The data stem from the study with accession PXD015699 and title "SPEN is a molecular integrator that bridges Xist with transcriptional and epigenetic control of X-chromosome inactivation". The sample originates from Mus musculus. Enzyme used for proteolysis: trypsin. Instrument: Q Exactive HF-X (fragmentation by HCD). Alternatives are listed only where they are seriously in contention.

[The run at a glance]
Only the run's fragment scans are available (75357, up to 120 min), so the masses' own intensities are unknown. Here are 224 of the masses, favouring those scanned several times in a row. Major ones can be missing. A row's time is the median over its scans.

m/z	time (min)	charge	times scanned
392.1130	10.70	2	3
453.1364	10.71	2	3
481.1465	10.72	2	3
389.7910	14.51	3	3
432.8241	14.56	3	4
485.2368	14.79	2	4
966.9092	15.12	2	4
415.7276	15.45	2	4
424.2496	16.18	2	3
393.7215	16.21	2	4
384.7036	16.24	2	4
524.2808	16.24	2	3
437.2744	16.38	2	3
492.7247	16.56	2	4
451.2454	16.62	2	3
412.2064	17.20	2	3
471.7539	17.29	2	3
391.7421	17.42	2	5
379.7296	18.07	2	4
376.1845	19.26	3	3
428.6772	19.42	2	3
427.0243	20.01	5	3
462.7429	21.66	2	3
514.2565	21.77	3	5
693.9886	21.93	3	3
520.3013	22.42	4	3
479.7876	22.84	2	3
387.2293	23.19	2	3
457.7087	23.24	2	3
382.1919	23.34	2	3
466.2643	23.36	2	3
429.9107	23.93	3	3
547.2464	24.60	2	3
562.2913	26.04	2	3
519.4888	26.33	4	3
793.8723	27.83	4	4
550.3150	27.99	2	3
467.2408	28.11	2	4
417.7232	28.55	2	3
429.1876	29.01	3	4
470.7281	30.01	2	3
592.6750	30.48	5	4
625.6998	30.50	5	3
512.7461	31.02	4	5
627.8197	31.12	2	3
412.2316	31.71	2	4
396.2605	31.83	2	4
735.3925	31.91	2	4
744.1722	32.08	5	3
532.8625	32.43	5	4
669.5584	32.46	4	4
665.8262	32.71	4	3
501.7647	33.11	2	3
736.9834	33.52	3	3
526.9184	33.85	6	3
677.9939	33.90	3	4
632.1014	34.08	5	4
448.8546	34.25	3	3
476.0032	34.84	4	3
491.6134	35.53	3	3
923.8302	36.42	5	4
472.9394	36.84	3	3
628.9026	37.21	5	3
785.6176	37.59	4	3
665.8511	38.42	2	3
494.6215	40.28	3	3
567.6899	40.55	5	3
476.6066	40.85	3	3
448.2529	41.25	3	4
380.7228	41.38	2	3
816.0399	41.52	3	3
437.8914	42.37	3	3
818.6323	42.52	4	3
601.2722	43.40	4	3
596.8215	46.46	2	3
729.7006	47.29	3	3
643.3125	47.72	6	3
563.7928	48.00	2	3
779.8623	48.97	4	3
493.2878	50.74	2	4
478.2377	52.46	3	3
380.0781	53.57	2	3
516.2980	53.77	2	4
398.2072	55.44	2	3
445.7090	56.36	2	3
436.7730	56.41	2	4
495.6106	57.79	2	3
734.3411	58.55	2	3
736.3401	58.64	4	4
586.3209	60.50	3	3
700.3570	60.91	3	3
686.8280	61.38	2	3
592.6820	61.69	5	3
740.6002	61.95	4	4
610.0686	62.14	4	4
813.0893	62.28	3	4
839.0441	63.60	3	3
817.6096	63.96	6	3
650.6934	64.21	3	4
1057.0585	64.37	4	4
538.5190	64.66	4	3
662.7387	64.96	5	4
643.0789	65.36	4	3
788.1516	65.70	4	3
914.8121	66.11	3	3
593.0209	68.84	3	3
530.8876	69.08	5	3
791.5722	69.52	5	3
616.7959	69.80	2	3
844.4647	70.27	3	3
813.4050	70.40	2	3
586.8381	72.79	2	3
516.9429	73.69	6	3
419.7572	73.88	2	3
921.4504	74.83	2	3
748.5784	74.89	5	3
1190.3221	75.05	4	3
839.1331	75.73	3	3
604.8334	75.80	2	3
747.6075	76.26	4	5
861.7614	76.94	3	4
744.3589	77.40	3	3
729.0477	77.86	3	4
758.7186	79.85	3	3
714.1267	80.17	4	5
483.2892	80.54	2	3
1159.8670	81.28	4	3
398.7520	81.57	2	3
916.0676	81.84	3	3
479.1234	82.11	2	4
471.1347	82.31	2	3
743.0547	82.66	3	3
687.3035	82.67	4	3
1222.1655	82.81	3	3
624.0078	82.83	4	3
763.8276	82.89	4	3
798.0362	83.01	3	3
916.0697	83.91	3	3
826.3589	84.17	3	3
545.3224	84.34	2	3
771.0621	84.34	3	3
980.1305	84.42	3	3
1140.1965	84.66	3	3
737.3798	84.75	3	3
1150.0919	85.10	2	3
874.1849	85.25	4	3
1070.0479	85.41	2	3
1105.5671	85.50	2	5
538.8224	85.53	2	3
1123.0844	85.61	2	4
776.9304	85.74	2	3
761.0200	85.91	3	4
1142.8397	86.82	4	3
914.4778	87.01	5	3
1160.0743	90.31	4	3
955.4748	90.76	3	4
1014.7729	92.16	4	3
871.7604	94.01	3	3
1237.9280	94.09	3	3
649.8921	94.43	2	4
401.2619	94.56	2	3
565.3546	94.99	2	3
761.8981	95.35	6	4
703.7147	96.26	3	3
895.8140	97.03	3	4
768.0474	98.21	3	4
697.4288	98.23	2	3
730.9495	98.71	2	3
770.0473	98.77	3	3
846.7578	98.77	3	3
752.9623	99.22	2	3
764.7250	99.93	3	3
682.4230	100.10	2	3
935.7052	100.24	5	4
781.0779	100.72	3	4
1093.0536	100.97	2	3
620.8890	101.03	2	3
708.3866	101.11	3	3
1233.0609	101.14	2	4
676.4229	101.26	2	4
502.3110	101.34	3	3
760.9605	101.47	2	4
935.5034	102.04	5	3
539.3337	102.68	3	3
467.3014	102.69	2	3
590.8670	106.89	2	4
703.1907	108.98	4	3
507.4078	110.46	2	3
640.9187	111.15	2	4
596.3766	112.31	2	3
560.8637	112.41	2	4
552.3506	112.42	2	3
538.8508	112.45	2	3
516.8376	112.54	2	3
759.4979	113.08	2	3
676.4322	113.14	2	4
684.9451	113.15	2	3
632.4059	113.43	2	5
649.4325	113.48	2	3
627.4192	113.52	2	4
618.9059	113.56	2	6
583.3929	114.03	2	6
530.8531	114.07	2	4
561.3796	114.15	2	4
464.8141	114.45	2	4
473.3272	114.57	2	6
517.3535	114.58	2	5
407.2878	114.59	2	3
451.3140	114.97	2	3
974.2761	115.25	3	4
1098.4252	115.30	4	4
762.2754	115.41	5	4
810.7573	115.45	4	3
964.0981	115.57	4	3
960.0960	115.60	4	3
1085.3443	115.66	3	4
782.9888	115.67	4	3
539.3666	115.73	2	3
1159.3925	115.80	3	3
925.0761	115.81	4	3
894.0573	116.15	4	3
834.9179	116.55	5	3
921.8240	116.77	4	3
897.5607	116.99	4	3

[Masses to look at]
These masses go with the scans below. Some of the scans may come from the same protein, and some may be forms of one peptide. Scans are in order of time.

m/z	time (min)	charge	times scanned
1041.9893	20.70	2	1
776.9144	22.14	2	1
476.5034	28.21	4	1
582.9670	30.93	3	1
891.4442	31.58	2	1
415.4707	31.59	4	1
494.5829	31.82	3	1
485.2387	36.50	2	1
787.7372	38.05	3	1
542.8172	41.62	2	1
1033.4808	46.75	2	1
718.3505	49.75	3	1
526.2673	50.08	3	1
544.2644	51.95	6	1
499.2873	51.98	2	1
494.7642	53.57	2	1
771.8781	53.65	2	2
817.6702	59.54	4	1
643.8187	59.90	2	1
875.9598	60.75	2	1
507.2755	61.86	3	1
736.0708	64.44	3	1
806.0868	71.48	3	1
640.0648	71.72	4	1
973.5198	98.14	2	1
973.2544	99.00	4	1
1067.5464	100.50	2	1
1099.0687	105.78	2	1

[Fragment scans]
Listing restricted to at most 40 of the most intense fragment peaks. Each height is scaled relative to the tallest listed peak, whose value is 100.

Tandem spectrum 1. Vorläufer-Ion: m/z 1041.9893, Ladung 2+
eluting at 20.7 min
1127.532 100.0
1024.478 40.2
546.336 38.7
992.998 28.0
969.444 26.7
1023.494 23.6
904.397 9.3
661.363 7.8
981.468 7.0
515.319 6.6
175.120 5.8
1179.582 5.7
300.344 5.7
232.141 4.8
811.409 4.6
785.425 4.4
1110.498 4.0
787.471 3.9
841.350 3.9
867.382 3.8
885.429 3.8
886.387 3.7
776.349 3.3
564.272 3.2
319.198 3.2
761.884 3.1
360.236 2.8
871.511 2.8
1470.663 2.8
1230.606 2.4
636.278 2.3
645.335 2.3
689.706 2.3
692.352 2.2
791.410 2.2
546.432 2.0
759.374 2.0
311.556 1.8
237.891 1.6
Ions assigned: y3 319.198, y5 515.319, y14++ 761.884, b8 776.349, b9-H2O 886.387, b9 904.397, y9 981.468, prec-H3PO4++ 992.998, y11 1179.582, b12 1230.606, b15-H3PO4 1470.663
Rank 1: SDVSGDSKQPTKGNS[Phospho]PVTAK
Assignment confidence: 85%
Other contenders: something else (confidence 15%)
From: p21-activated protein kinase-interacting protein 1 (Pak1ip1, Q9DCE5)

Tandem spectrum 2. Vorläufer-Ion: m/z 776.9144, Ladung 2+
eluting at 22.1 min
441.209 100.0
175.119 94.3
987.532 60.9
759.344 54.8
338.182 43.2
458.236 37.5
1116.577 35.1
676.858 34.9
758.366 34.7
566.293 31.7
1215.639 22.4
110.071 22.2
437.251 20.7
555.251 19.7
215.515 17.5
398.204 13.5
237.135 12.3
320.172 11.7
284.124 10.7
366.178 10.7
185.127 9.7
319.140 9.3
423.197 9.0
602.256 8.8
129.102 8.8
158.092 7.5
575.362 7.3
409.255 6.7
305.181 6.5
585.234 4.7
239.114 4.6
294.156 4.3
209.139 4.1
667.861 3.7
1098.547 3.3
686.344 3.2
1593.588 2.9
Ions assigned: immonium H 110.071, y1-H2O 129.102, b3-H2O 320.172, b3 338.182, int. HVE 366.178, a4 409.255, b4 437.251, b5 566.293, y5 575.362, y11++ 676.858, y8 987.532, y9 1116.577, y10 1215.639
Rank 1: VTHVEPWEKGSRK
Assignment confidence: 90%
From: Pre-mRNA-splicing factor 38B (Prpf38b, Q80SY5)

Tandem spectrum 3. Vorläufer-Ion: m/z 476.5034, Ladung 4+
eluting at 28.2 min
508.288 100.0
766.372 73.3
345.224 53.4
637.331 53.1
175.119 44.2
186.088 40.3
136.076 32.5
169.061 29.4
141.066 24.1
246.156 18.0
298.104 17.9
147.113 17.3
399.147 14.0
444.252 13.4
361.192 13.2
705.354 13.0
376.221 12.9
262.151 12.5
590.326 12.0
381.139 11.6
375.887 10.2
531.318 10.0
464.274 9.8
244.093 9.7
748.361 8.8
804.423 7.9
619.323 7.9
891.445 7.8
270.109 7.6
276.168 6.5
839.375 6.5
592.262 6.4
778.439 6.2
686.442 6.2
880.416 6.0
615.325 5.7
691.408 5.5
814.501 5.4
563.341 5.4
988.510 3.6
Ions assigned: y1 175.119, y2 276.168, b4 464.274, b5 563.341, y5 590.326, b6 691.408, y6 705.354, b7 778.439, y7 804.423, y8 891.445, y9 988.510
Rank 1: RGLHVQSHPSVDSNLTR
Assignment confidence: 99%
From: Zinc finger protein GLI2 (Gli2, Q0VGT2)

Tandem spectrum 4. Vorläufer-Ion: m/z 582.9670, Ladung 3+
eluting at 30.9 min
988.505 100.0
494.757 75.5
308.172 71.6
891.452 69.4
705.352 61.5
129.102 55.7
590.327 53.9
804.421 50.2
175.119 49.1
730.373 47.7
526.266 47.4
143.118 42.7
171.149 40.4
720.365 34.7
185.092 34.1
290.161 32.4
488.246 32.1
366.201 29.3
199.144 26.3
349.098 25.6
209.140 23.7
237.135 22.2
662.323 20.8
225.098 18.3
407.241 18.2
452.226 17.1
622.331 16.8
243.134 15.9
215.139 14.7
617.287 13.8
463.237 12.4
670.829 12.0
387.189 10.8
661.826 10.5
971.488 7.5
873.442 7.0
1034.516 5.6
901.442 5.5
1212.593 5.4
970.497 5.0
Relative to scan 3, the neutral mass is about 156.11 Da lighter. Recurring here: that scan's y1, y5, y6, y7, y8 and y9. Shifted by that mass: that scan's b4 to 308.172 (b3 here), b5 to 407.241 (b4 here), b7 to 622.331 (b6 here).
Ions assigned: a2 143.118, y1 175.119, int. PS 185.092, int. HV-CO 209.140, int. LT 215.139, int. SH 225.098, int. HV 237.135, b3-H2O 290.161, b3 308.172, b4 407.241, int. HVQS 452.226, b9-H2O++ 463.237, y9++ 494.757, y14+++ 526.266, y5 590.327, b6 622.331, y12-H2O++ 661.826, y12-NH3++ 662.323, y12++ 670.829, y6 705.352, y13++ 720.365, y7 804.421, y8-H2O 873.442, y8 891.452, y9-H2O 970.497, y9-NH3 971.488, y9 988.505, y11 1212.593
Rank 1: GLHVQSHPSVDSNLTR
Assignment confidence: 99%
From: Zinc finger protein GLI2 (Gli2, Q0VGT2)

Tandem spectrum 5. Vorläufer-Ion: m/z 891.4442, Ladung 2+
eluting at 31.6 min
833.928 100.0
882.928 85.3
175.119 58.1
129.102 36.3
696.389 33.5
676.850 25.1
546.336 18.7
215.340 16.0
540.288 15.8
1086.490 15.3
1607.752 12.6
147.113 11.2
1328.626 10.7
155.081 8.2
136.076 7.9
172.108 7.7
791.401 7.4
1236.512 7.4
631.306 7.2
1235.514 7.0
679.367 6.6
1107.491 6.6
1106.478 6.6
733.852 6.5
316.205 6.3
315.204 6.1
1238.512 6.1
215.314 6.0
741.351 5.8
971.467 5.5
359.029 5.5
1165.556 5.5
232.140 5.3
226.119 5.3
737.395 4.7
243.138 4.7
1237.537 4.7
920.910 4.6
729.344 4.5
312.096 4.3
Ions assigned: y1 175.119, y4 540.288, y11++ 676.850, y5-NH3 679.367, y5 696.389, b7 729.344, y14++ 833.928, prec-NH3++ 882.928, b9 971.467, b10 1086.490, y9-NH3 1165.556, b14 1607.752
Rank 1: DGKEGIEEIDRHVER
Assignment confidence: 99%
From: Pre-mRNA-splicing factor 38B (Prpf38b, Q80SY5)

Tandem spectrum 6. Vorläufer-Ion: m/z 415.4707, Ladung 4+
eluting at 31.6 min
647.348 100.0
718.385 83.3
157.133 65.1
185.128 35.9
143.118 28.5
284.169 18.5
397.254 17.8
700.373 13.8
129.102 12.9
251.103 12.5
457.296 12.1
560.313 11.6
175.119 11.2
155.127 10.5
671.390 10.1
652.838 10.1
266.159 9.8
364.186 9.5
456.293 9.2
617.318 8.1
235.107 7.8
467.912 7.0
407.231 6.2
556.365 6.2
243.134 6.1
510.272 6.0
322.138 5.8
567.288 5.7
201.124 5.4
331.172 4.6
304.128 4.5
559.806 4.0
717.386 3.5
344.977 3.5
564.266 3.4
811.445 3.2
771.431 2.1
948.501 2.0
Ions assigned: a2 143.118, y1 175.119, y12+++ 467.912, y8++ 510.272, y9++ 559.806, y10++ 617.318, y11++ 652.838, y6 811.445, y7 948.501
Rank 1: GLSPADVAHEHLKER
Assignment confidence: 90%
From: Zinc finger protein GLI2 (Gli2, Q0VGT2)

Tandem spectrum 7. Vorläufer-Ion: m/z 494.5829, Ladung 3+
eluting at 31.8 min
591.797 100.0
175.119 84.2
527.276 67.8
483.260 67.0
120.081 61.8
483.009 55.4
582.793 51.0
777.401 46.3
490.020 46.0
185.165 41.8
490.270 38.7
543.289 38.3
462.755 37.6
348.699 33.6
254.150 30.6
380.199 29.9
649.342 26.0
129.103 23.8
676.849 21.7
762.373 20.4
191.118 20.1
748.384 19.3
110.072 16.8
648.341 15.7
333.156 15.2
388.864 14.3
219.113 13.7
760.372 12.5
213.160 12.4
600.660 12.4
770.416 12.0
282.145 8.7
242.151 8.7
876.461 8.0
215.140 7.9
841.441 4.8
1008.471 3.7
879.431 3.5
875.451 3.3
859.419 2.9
Ions assigned: immonium H 110.072, y1 175.119, b3-H2O 282.145, y5++ 348.699, y7++ 462.755, y8++ 527.276, y9-H2O++ 582.793, y9++ 591.797, y10++ 648.341, y11++ 676.849
Rank 1: EGIEEIDRHVER
Assignment confidence: 99%
From: Pre-mRNA-splicing factor 38B (Prpf38b, Q80SY5)

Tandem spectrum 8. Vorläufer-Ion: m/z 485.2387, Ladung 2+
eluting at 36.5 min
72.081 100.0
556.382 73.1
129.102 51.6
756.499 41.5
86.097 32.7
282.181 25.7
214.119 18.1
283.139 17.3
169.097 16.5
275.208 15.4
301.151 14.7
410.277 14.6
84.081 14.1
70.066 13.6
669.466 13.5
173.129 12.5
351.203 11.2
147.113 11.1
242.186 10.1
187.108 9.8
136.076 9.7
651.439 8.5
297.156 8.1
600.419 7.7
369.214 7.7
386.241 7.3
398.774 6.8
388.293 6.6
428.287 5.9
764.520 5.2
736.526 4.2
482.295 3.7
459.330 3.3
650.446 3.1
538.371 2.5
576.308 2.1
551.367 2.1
Ions assigned: no ion series assigned
Rank 1: not identified
Part of the spectrum fits: GGVSLPALKK, 2+, precursor 485.31. Ions: y1 147.113, b3 214.119, y2 275.208, b4 301.151, y3 388.293, y4 459.330, y5 556.382, y6 669.466, y7 756.499

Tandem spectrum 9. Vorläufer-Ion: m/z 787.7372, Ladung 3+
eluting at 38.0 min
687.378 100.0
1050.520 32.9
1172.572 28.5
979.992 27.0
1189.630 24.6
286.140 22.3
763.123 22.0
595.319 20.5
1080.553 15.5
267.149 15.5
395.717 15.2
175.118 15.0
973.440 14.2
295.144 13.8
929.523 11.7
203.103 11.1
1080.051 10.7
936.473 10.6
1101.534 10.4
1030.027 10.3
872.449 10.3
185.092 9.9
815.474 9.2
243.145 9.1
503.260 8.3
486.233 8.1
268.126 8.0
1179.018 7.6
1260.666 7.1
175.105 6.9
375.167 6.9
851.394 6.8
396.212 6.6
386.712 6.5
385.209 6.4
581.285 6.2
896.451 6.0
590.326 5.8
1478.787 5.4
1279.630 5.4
Ions assigned: a2 175.105, y1 175.118, b2-H2O 185.092, b2 203.103, y5-H2O++ 243.145, b3-H2O 286.140, int. PYN 375.167, b4-H2O 385.209, int. PYNK 503.260, y6 590.326, y11++ 595.319, y7 687.378, y8 815.474, y16++ 872.449, y9 929.523, y18++ 936.473, y19++ 979.992, b20++ 1030.027, y21++ 1080.051, y21++ M+1 1080.553, b11 1101.534, b12 1172.572, y11 1189.630, y12 1260.666, y14 1478.787
Rank 1: TTTVSGAHQAFAPYNKPSLSGAR
Assignment confidence: 99%
From: Probable E3 ubiquitin-protein ligase DTX2 (Dtx2, Q8R3P2)

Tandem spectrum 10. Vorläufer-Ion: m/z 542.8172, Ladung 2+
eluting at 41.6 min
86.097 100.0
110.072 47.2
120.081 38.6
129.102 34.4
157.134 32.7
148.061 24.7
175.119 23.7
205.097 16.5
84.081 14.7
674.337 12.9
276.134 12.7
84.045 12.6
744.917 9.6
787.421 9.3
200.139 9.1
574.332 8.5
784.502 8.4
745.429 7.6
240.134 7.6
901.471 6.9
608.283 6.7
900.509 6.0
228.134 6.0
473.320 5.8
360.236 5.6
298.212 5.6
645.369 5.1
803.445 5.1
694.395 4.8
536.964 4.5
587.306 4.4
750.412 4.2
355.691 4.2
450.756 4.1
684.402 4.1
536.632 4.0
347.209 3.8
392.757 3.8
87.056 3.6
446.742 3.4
Ions assigned: immonium Q-NH3 84.045, immonium L/I 86.097, immonium H 110.072, immonium F 120.081, a2 157.134, y1 175.119, int. QF 276.134, b3 298.212, y7++ 450.756, y4 587.306, y5 674.337, b7-H2O 745.429, y6 787.421, y7 900.509
Rank 1: ALLLSHQFR
Assignment confidence: 99%
From: Transmembrane protein 201 (Tmem201, A2A8U2)

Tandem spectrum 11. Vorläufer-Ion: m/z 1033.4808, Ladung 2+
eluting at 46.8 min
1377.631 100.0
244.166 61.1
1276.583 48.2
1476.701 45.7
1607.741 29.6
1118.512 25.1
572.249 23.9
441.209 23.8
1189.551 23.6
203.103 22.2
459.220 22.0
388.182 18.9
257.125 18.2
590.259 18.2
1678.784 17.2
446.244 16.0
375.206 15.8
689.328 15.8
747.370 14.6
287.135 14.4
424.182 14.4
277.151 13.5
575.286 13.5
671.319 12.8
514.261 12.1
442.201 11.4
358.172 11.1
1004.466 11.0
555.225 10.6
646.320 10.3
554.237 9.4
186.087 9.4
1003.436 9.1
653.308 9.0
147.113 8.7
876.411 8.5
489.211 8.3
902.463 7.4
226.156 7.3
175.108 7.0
Ions assigned: y1 147.113, a2 175.108, int. GQ 186.087, b2 203.103, y2-H2O 226.156, y2 244.166, int. GQA 257.125, int. TGQ 287.135, int. TGQA 358.172, y3 375.206, b4 388.182, b5-H2O 441.209, y4 446.244, b5 459.220, b6-H2O 572.249, y5 575.286, b6 590.259, y6 646.320, b7-H2O 671.319, b7 689.328, y7 747.370, y8 876.411, y9 1004.466, y10 1118.512, y11 1189.551, y12 1276.583, y13 1377.631, y14 1476.701, y15 1607.741, y16 1678.784
Rank 1: TTGQAMVTSANQETAEAMPK
Assignment confidence: 99%
From: Zinc finger protein GLI2 (Gli2, Q0VGT2)

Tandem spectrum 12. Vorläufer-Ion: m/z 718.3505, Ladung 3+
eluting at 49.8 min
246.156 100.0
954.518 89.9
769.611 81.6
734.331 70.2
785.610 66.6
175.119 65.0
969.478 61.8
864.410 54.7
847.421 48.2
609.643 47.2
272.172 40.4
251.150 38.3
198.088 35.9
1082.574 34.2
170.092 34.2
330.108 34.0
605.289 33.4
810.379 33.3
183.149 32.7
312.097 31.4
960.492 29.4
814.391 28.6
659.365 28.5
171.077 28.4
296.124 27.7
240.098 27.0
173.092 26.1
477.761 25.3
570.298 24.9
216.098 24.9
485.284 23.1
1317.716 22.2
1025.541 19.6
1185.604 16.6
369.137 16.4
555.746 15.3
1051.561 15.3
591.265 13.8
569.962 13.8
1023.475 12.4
Ions assigned: y1 175.119, b2-H2O 198.088, b2 216.098, y2 272.172, b3-NH3 296.124, y8++ 477.761, b10-H2O++ 555.746, b11-H2O++ 591.265, y15++ 864.410, y8 954.518, y17++ 969.478, y10 1082.574
Rank 1: QSPLTYEDHGAPFTSHLPR
Assignment confidence: 90%
From: Nuclear receptor corepressor 2 (Ncor2, Q9WU42)

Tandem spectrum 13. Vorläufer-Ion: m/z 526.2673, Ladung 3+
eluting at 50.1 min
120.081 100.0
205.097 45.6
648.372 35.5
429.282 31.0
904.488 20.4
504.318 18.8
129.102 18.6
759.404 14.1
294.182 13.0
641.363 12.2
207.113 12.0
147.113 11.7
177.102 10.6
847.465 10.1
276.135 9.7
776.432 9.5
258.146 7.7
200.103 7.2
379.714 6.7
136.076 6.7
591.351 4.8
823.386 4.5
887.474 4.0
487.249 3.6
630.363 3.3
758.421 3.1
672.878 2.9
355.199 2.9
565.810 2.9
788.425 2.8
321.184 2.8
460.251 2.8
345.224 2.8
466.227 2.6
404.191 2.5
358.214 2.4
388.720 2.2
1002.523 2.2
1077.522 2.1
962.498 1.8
Ions assigned: immonium F 120.081, y1-H2O 129.102, y1 147.113, b3 258.146, y6++ 321.184, y4 429.282, y6 641.363, y7 788.425, y9 962.498, y10 1077.522
Rank 1: SGLLEDSSFPDPGKK
Assignment confidence: 99%
From: Zinc finger protein GLI2 (Gli2, Q0VGT2)

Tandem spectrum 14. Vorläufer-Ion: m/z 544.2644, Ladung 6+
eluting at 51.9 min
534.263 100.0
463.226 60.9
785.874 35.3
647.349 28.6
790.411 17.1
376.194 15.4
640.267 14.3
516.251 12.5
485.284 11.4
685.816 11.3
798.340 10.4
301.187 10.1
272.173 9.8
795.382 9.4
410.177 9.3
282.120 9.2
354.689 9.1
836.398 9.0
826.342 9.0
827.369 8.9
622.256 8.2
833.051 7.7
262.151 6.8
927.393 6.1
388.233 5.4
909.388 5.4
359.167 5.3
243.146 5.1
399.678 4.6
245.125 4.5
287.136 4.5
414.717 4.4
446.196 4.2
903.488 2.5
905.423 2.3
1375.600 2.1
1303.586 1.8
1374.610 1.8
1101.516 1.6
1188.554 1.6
Ions assigned: y2-NH3 245.125, y2 262.151, b3 282.120, y3-NH3 359.167, y3 376.194, b4 410.177, y4-NH3 446.196, y4 463.226, y5-H2O 516.251, y5 534.263, b6-H2O 622.256, b6 640.267, y6 647.349, b7 826.342, b8-H2O 909.388, b8 927.393
Rank 1: SGHQETWTPVADFTHHSHTASLSVLASNSR
Assignment confidence: 90%
From: p21-activated protein kinase-interacting protein 1 (Pak1ip1, Q9DCE5)

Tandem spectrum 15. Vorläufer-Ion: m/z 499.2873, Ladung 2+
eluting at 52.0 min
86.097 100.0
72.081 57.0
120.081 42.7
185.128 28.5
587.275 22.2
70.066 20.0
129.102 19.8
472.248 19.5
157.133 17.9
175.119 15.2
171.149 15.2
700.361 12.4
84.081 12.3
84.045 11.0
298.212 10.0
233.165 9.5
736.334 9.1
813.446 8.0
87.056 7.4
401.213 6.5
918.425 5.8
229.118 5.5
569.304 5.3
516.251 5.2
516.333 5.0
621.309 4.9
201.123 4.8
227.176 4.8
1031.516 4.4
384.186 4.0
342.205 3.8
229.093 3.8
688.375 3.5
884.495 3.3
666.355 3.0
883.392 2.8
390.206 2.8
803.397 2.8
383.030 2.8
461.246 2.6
Ions assigned: immonium P 70.066, immonium E-H2O 84.045, immonium L/I 86.097, a2 157.133, y1 175.119, b2 185.128, int. LD-CO 201.123, int. LL 227.176, int. LD 229.118, b3 298.212, int. LLD 342.205, y3-NH3 384.186, y3 401.213, y4 472.248, y5 587.275, y6 700.361, y7 813.446
Rank 1: LALLDAPER
Assignment confidence: 99%
From: Zinc finger protein GLI2 (Gli2, Q0VGT2)

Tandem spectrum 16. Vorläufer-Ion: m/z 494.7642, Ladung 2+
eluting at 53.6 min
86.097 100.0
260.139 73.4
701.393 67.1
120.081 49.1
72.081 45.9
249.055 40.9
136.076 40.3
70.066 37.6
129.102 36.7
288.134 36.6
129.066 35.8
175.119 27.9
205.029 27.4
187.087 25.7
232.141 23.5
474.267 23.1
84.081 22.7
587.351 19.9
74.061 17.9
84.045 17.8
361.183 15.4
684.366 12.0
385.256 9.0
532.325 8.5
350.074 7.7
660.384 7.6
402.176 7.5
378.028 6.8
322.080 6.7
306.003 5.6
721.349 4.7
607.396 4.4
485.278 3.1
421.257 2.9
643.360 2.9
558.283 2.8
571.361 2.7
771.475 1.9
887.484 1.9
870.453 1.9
Ions assigned: a1 74.061, immonium E-H2O 84.045, immonium L/I 86.097, y1 175.119, y2 232.141, a2 260.139, b2 288.134, y3 361.183, b3 402.176, y4 474.267, y5 587.351, y6-NH3 684.366, y6 701.393, y7-NH3 870.453
Rank 1: TWNLIEGR
Assignment confidence: 99%
From: p21-activated protein kinase-interacting protein 1 (Pak1ip1, Q9DCE5)

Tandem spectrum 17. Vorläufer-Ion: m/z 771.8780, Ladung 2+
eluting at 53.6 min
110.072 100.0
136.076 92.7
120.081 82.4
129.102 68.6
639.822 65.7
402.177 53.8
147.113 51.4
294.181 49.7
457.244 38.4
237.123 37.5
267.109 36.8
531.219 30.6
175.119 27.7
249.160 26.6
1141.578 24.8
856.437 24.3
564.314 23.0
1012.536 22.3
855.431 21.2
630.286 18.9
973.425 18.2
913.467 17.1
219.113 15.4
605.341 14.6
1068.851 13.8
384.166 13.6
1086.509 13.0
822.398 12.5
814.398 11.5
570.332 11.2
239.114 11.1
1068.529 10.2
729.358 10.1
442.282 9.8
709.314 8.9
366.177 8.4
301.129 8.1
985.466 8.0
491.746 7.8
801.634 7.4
Ions assigned: immonium H 110.072, immonium F 120.081, y1-H2O 129.102, immonium Y 136.076, y1 147.113, a2 237.123, int. HE-CO 239.114, int. HE 267.109, y2 294.181, int. YH 301.129, int. HEV 366.177, b3-H2O 384.166, b3 402.177, y3 457.244, b4 531.219, y4 570.332, b5 630.286, y10++ 639.822, b6 729.358, y6 814.398, y7 913.467, b8 973.425, y8 1012.536, b9 1086.509, y9 1141.578
Rank 1: TYHEVVDEIYFK
Assignment confidence: 99%
From: Pre-mRNA-splicing factor 38B (Prpf38b, Q80SY5)

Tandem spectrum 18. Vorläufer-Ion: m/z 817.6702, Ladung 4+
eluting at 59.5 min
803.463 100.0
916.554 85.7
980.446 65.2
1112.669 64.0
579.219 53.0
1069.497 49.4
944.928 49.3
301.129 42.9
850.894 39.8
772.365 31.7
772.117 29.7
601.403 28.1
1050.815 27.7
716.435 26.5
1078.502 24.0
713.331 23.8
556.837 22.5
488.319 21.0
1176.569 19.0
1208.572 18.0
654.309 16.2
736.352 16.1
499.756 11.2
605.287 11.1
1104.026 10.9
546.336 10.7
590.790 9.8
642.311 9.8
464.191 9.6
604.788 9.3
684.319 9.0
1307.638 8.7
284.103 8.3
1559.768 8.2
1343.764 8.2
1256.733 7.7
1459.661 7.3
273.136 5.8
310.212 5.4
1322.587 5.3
Ions assigned: a2 273.136, b2 301.129, int. PVI 310.212, b3 464.191, y4 488.319, y10++ 556.837, b4 579.219, y5 601.403, b17+++ 642.311, y6 716.435, y7 803.463, y8 916.554, b20-H2O++ 1069.497, b20++ 1078.502, y10 1112.669, b22++ 1176.569, y12 1256.733, b11 1322.587, y13 1343.764, b12 1459.661
Rank 1: YHYDPHSVHSVHGPPTLSGSPVISDISLIR
Assignment confidence: 90%
From: Zinc finger protein GLI2 (Gli2, Q0VGT2)

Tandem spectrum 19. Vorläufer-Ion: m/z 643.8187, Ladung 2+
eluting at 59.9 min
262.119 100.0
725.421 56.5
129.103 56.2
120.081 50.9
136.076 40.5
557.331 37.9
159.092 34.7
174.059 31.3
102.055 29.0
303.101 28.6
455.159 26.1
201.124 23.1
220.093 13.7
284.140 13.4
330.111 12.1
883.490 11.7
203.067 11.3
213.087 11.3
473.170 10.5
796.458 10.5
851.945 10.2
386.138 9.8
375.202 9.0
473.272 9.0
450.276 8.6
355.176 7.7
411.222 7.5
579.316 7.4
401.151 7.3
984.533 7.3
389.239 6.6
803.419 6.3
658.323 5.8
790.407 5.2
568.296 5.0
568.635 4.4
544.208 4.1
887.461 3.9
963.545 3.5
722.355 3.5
Ions assigned: immonium E 102.055, y1-H2O 129.103, b1 174.059, b2 303.101, b3-H2O 386.138, y3 389.239, int. PALE 411.222, b4-H2O 473.170, b5-H2O 544.208, y5 557.331, int. PAPALE 579.316, y7 725.421, y8 796.458, y9 883.490, y10 984.533
Rank 1: [Acetyl]-METSAPAPALEK
Assignment confidence: 99%
From: Zinc finger protein GLI2 (Gli2, Q0VGT2)

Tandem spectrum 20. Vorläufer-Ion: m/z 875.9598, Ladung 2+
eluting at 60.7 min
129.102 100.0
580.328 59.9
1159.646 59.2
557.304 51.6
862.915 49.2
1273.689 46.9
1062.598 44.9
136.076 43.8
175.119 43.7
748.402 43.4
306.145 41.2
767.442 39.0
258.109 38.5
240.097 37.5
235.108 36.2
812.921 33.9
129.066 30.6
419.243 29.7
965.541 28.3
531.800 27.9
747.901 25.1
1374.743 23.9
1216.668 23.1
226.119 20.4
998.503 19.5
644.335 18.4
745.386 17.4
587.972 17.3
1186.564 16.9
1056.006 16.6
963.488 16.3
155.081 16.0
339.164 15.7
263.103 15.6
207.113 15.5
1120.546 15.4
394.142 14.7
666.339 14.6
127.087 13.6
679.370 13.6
Ions assigned: int. GP-CO 127.087, immonium Y 136.076, int. GP 155.081, y1 175.119, a2 207.113, b2 235.108, b3 306.145, y10++ 531.800, y5 557.304, y11++ 580.328, y7 767.442, y9 965.541, y10 1062.598, y11 1159.646, y12 1216.668, y13 1273.689, y14 1374.743
Rank 1: YAAATGGPPPTPLPGLDR
Assignment confidence: 99%
From: Zinc finger protein GLI2 (Gli2, Q0VGT2)

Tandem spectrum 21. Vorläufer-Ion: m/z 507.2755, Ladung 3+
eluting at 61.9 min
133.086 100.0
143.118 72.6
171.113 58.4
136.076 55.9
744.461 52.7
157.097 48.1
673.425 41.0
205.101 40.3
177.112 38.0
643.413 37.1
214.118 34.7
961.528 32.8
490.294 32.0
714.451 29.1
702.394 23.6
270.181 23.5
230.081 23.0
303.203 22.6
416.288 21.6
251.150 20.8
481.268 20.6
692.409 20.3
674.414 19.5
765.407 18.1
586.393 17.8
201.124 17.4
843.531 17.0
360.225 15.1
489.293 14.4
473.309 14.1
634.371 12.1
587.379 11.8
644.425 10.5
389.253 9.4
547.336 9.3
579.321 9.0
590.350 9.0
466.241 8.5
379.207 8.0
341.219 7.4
Ions assigned: a2 205.101, y8++ 481.268, y4 547.336, y5 634.371, y6 765.407, y8 961.528
Rank 1: TMVNLPVMSPFRK
Assignment confidence: 90%
From: Inositol-trisphosphate 3-kinase A (Itpka, Q8R071)

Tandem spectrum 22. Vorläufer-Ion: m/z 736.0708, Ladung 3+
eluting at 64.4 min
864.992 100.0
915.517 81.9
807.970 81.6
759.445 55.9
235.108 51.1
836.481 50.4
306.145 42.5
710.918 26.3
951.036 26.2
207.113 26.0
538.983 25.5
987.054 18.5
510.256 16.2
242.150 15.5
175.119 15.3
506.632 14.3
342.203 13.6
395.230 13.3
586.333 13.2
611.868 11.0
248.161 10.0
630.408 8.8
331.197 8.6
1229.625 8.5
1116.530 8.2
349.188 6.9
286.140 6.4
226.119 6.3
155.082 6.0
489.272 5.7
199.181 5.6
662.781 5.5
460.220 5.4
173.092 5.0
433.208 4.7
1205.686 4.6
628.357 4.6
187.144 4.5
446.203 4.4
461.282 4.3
Compared with scan 20, the neutral mass is about 455.29 Da heavier. The peaks in common include that scan's b2, b3 and y1. Moved by the same mass, divided by the ion's charge: scan 20's y10++ to 759.445 (y14++ here), y11++ to 807.970 (y15++ here).
Ions assigned: int. GP 155.082, int. AT 173.092, y1 175.119, a2 207.113, b2 235.108, int. GLD 286.140, b3 306.145, int. GPPP 349.188, b5-H2O 460.220, y11++ 611.868, y5 630.408, y13++ 710.918, y14++ 759.445, y15++ 807.970, y16++ 836.481, y17++ 864.992, y18++ 915.517, y19++ 951.036
Rank 1: YAAATGGPPPTPLPGLDRVSLR
Assignment confidence: 99%
From: Zinc finger protein GLI2 (Gli2, Q0VGT2)

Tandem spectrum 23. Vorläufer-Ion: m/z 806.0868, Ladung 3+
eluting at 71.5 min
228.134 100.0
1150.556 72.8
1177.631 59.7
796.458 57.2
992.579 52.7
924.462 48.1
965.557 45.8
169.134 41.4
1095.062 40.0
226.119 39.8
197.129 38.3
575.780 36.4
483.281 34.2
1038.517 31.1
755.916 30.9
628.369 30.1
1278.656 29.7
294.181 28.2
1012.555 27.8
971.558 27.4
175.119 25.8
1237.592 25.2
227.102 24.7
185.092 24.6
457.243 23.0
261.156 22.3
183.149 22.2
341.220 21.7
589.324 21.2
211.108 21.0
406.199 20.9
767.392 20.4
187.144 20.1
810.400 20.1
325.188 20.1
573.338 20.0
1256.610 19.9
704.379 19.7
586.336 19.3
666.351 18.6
Ions assigned: b2-NH3 211.108, b2 228.134, y2 294.181, b3 341.220, int. LYE 406.199, y3 457.243, y16++ 1038.517, y17++ 1095.062, y10 1278.656
Rank 1: VQLYELKTYHEVVDEIYFK
Assignment confidence: 90%
From: Pre-mRNA-splicing factor 38B (Prpf38b, Q80SY5)
Probably mixed in: KVTALDPAPVWSPEGYMALQNK, 3+, precursor 805.75. Ions: y2 261.156, y5 573.338, b6 628.369, y6 704.379, b8 796.458, y8 924.462, b10 992.579, y10 1150.556, y11 1237.592

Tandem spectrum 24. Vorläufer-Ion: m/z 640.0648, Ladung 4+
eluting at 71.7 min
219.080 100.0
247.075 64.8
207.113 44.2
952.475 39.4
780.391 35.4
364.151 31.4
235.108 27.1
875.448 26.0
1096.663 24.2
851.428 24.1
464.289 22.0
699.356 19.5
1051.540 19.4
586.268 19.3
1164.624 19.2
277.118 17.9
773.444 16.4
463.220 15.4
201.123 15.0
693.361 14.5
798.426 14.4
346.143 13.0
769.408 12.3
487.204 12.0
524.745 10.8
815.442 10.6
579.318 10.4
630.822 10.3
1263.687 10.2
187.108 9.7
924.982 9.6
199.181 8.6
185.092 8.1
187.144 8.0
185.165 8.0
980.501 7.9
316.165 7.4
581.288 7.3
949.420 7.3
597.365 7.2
Ions assigned: int. VS 187.108, int. VT 201.123, int. SF-CO 207.113, a2 219.080, int. SF 235.108, b2 247.075, int. FE 277.118, b3 346.143, int. SFE 364.151, int. VSFE 463.220, y4 464.289, int. PDHH 487.204, y5 579.318, y6 693.361, int. PDHHVL 699.356, y14++ 769.408, y7 780.391, y8 851.428, y16++ 875.448, y17++ 924.982, y9 952.475, y18-H2O++ 980.501, y10 1051.540, y11 1164.624, y12 1263.687
Rank 1: DMVSFEVPDHHVLVTASNDGFIK
Assignment confidence: 99%
From: p21-activated protein kinase-interacting protein 1 (Pak1ip1, Q9DCE5)

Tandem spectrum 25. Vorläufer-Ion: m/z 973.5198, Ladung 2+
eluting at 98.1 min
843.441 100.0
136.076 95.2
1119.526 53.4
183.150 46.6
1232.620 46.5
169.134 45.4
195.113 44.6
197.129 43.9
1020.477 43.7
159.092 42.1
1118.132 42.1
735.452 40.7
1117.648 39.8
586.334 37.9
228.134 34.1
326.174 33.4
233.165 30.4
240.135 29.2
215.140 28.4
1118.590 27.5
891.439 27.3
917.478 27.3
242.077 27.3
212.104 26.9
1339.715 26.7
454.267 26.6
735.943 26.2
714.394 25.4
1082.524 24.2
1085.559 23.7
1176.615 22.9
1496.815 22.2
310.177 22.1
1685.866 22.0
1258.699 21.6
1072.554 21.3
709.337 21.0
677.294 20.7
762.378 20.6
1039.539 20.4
Ions assigned: a2 233.165, int. PVEK 454.267, b5 586.334, y7 762.378, y15++ 843.441, y8 891.439, y9 1020.477, y10 1119.526, y11 1232.620, b13 1496.815, y15 1685.866
Rank 1: IFPVEKLVEEAIQCAEK
Assignment confidence: 99%
From: Enoyl-CoA hydratase, mitochondrial (Echs1, Q8BH95)

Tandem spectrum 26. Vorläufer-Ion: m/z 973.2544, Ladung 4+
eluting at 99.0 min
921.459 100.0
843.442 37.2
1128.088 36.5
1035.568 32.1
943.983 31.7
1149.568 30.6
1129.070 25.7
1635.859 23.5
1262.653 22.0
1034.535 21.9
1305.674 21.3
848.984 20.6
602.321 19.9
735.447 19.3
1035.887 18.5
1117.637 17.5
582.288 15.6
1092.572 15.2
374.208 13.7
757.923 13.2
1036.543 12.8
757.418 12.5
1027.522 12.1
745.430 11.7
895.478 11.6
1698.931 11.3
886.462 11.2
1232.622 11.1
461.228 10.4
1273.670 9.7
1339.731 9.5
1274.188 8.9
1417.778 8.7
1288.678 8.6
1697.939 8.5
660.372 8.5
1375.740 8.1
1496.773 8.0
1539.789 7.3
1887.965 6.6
Ions assigned: int. PYI 374.208, y7++ 461.228, int. PLGQAD 582.288, int. PYIID 602.321, b18++ 886.462, y7 921.459, b19++ 943.983, b21-NH3++ 1027.522, y8 1034.535, b22++ 1092.572, b23++ 1128.088, y9 1149.568, y10 1262.653, b13 1305.674, y11 1375.740, y13 1635.859
Rank 1: GQHFGLGSLAHSIPLGQADPSLAPYIIDLPSWTQFR
Assignment confidence: 90%
From: Probable E3 ubiquitin-protein ligase DTX2 (Dtx2, Q8R3P2)

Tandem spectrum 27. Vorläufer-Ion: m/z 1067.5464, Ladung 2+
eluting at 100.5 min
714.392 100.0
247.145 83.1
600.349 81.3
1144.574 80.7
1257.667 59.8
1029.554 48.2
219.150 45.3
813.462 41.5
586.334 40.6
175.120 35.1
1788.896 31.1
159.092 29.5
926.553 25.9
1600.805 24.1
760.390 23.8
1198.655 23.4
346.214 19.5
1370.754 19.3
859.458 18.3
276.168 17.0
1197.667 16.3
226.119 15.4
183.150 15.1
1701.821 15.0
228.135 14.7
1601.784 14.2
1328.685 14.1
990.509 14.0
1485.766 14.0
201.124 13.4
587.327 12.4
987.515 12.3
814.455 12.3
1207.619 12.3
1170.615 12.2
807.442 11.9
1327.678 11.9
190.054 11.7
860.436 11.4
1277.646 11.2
Ions assigned: y1 175.120, int. VT 201.124, a2 219.150, int. PQ 226.119, int. QV 228.135, b2 247.145, y2 276.168, b3 346.214, y5 600.349, y6 714.392, y7 813.462, y8 926.553, b9 990.509, y9 1029.554, y10 1144.574, y11 1257.667, y12 1370.754, y13 1485.766, y14 1600.805, y16 1788.896
Rank 1: VFVSTDDLLDCLVNPQVTR
Assignment confidence: 99%
From: HSPB1-associated protein 1 (Hspbap1, Q8BK58)

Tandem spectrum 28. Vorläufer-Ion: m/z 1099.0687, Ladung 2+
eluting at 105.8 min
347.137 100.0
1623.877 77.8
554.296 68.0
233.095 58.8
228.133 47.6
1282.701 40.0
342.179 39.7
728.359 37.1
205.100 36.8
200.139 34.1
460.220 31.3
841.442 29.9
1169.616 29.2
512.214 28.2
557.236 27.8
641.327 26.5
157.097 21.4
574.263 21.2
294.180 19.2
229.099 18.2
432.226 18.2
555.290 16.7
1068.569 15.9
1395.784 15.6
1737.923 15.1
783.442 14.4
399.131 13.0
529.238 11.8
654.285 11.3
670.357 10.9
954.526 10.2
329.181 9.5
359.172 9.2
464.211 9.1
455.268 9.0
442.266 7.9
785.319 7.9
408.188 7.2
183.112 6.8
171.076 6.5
Ions assigned: int. NL-CO 200.139, a2 205.100, int. NL 228.133, int. PM 229.099, b2 233.095, y2 294.180, int. LTN 329.181, b3 347.137, int. MNL 359.172, int. PYF 408.188, a4 432.226, int. ILTN 442.266, int. PMIL 455.268, b4 460.220, y4 554.296, b5-NH3 557.236, b5 574.263, y5 641.327, b6-NH3 654.285, int. PMILTN 670.357, y6 728.359, y7 841.442, y8 954.526, y9 1068.569, y10 1169.616, y11 1282.701, y12 1395.784, y14 1623.877, y15 1737.923
Rank 1: TMNLNPMILTNILSSPYFK
Assignment confidence: 99%
From: Pre-mRNA-splicing factor 38B (Prpf38b, Q80SY5)

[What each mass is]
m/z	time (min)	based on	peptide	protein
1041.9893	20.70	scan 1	SDVSGDSKQPTKGNS[Phospho]PVTAK	Pak1ip1
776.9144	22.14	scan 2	VTHVEPWEKGSRK	Prpf38b
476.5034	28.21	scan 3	RGLHVQSHPSVDSNLTR	Gli2
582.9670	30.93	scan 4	GLHVQSHPSVDSNLTR	Gli2
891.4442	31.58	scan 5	DGKEGIEEIDRHVER	Prpf38b
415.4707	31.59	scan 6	GLSPADVAHEHLKER	Gli2
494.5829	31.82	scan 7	EGIEEIDRHVER	Prpf38b
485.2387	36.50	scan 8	unknown	-
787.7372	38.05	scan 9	TTTVSGAHQAFAPYNKPSLSGAR	Dtx2
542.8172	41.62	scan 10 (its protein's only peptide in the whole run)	ALLLSHQFR	Tmem201 (rests on one peptide)
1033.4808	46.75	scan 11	TTGQAMVTSANQETAEAMPK	Gli2
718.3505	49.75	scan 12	QSPLTYEDHGAPFTSHLPR	Ncor2
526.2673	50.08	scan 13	SGLLEDSSFPDPGKK	Gli2
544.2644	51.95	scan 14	SGHQETWTPVADFTHHSHTASLSVLASNSR	Pak1ip1
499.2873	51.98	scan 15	LALLDAPER	Gli2
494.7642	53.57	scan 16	TWNLIEGR	Pak1ip1
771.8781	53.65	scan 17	TYHEVVDEIYFK	Prpf38b
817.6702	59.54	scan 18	YHYDPHSVHSVHGPPTLSGSPVISDISLIR	Gli2
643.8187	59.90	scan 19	[Acetyl]-METSAPAPALEK	Gli2
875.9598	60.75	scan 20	YAAATGGPPPTPLPGLDR	Gli2
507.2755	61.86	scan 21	TMVNLPVMSPFRK	Itpka
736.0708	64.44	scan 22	YAAATGGPPPTPLPGLDRVSLR	Gli2
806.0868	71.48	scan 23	VQLYELKTYHEVVDEIYFK	Prpf38b
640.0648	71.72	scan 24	DMVSFEVPDHHVLVTASNDGFIK	Pak1ip1
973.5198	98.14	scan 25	IFPVEKLVEEAIQCAEK	Echs1
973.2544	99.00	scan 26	GQHFGLGSLAHSIPLGQADPSLAPYIIDLPSWTQFR	Dtx2
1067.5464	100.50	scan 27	VFVSTDDLLDCLVNPQVTR	Hspbap1
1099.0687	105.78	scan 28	TMNLNPMILTNILSSPYFK	Prpf38b

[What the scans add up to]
- Scans 1, 14, 16 and 24: 4 peptides of p21-activated protein kinase-interacting protein 1 (Pak1ip1, Q9DCE5). These scans cover residues 24-53, 149-156, 250-272 and 347-366 of its 382 residues.
- Scans 2, 5, 7, 17, 23 and 28: 6 peptides of Pre-mRNA-splicing factor 38B (Prpf38b, Q80SY5). These scans cover residues 56-106 and 244-258 of its 542 residues.
- Scans 3, 4, 6, 11, 13, 15, 18, 19, 20 and 22: 10 peptides of Zinc finger protein GLI2 (Gli2, Q0VGT2). These scans cover residues 1-12, 17-31, 69-98, 143-157, 875-896, 899-907, 991-1007 and 1364-1383 of its 1544 residues.
- Scans 9 and 26: 2 peptides of Probable E3 ubiquitin-protein ligase DTX2 (Dtx2, Q8R3P2). These scans cover residues 51-86 and 233-255 of its 619 residues.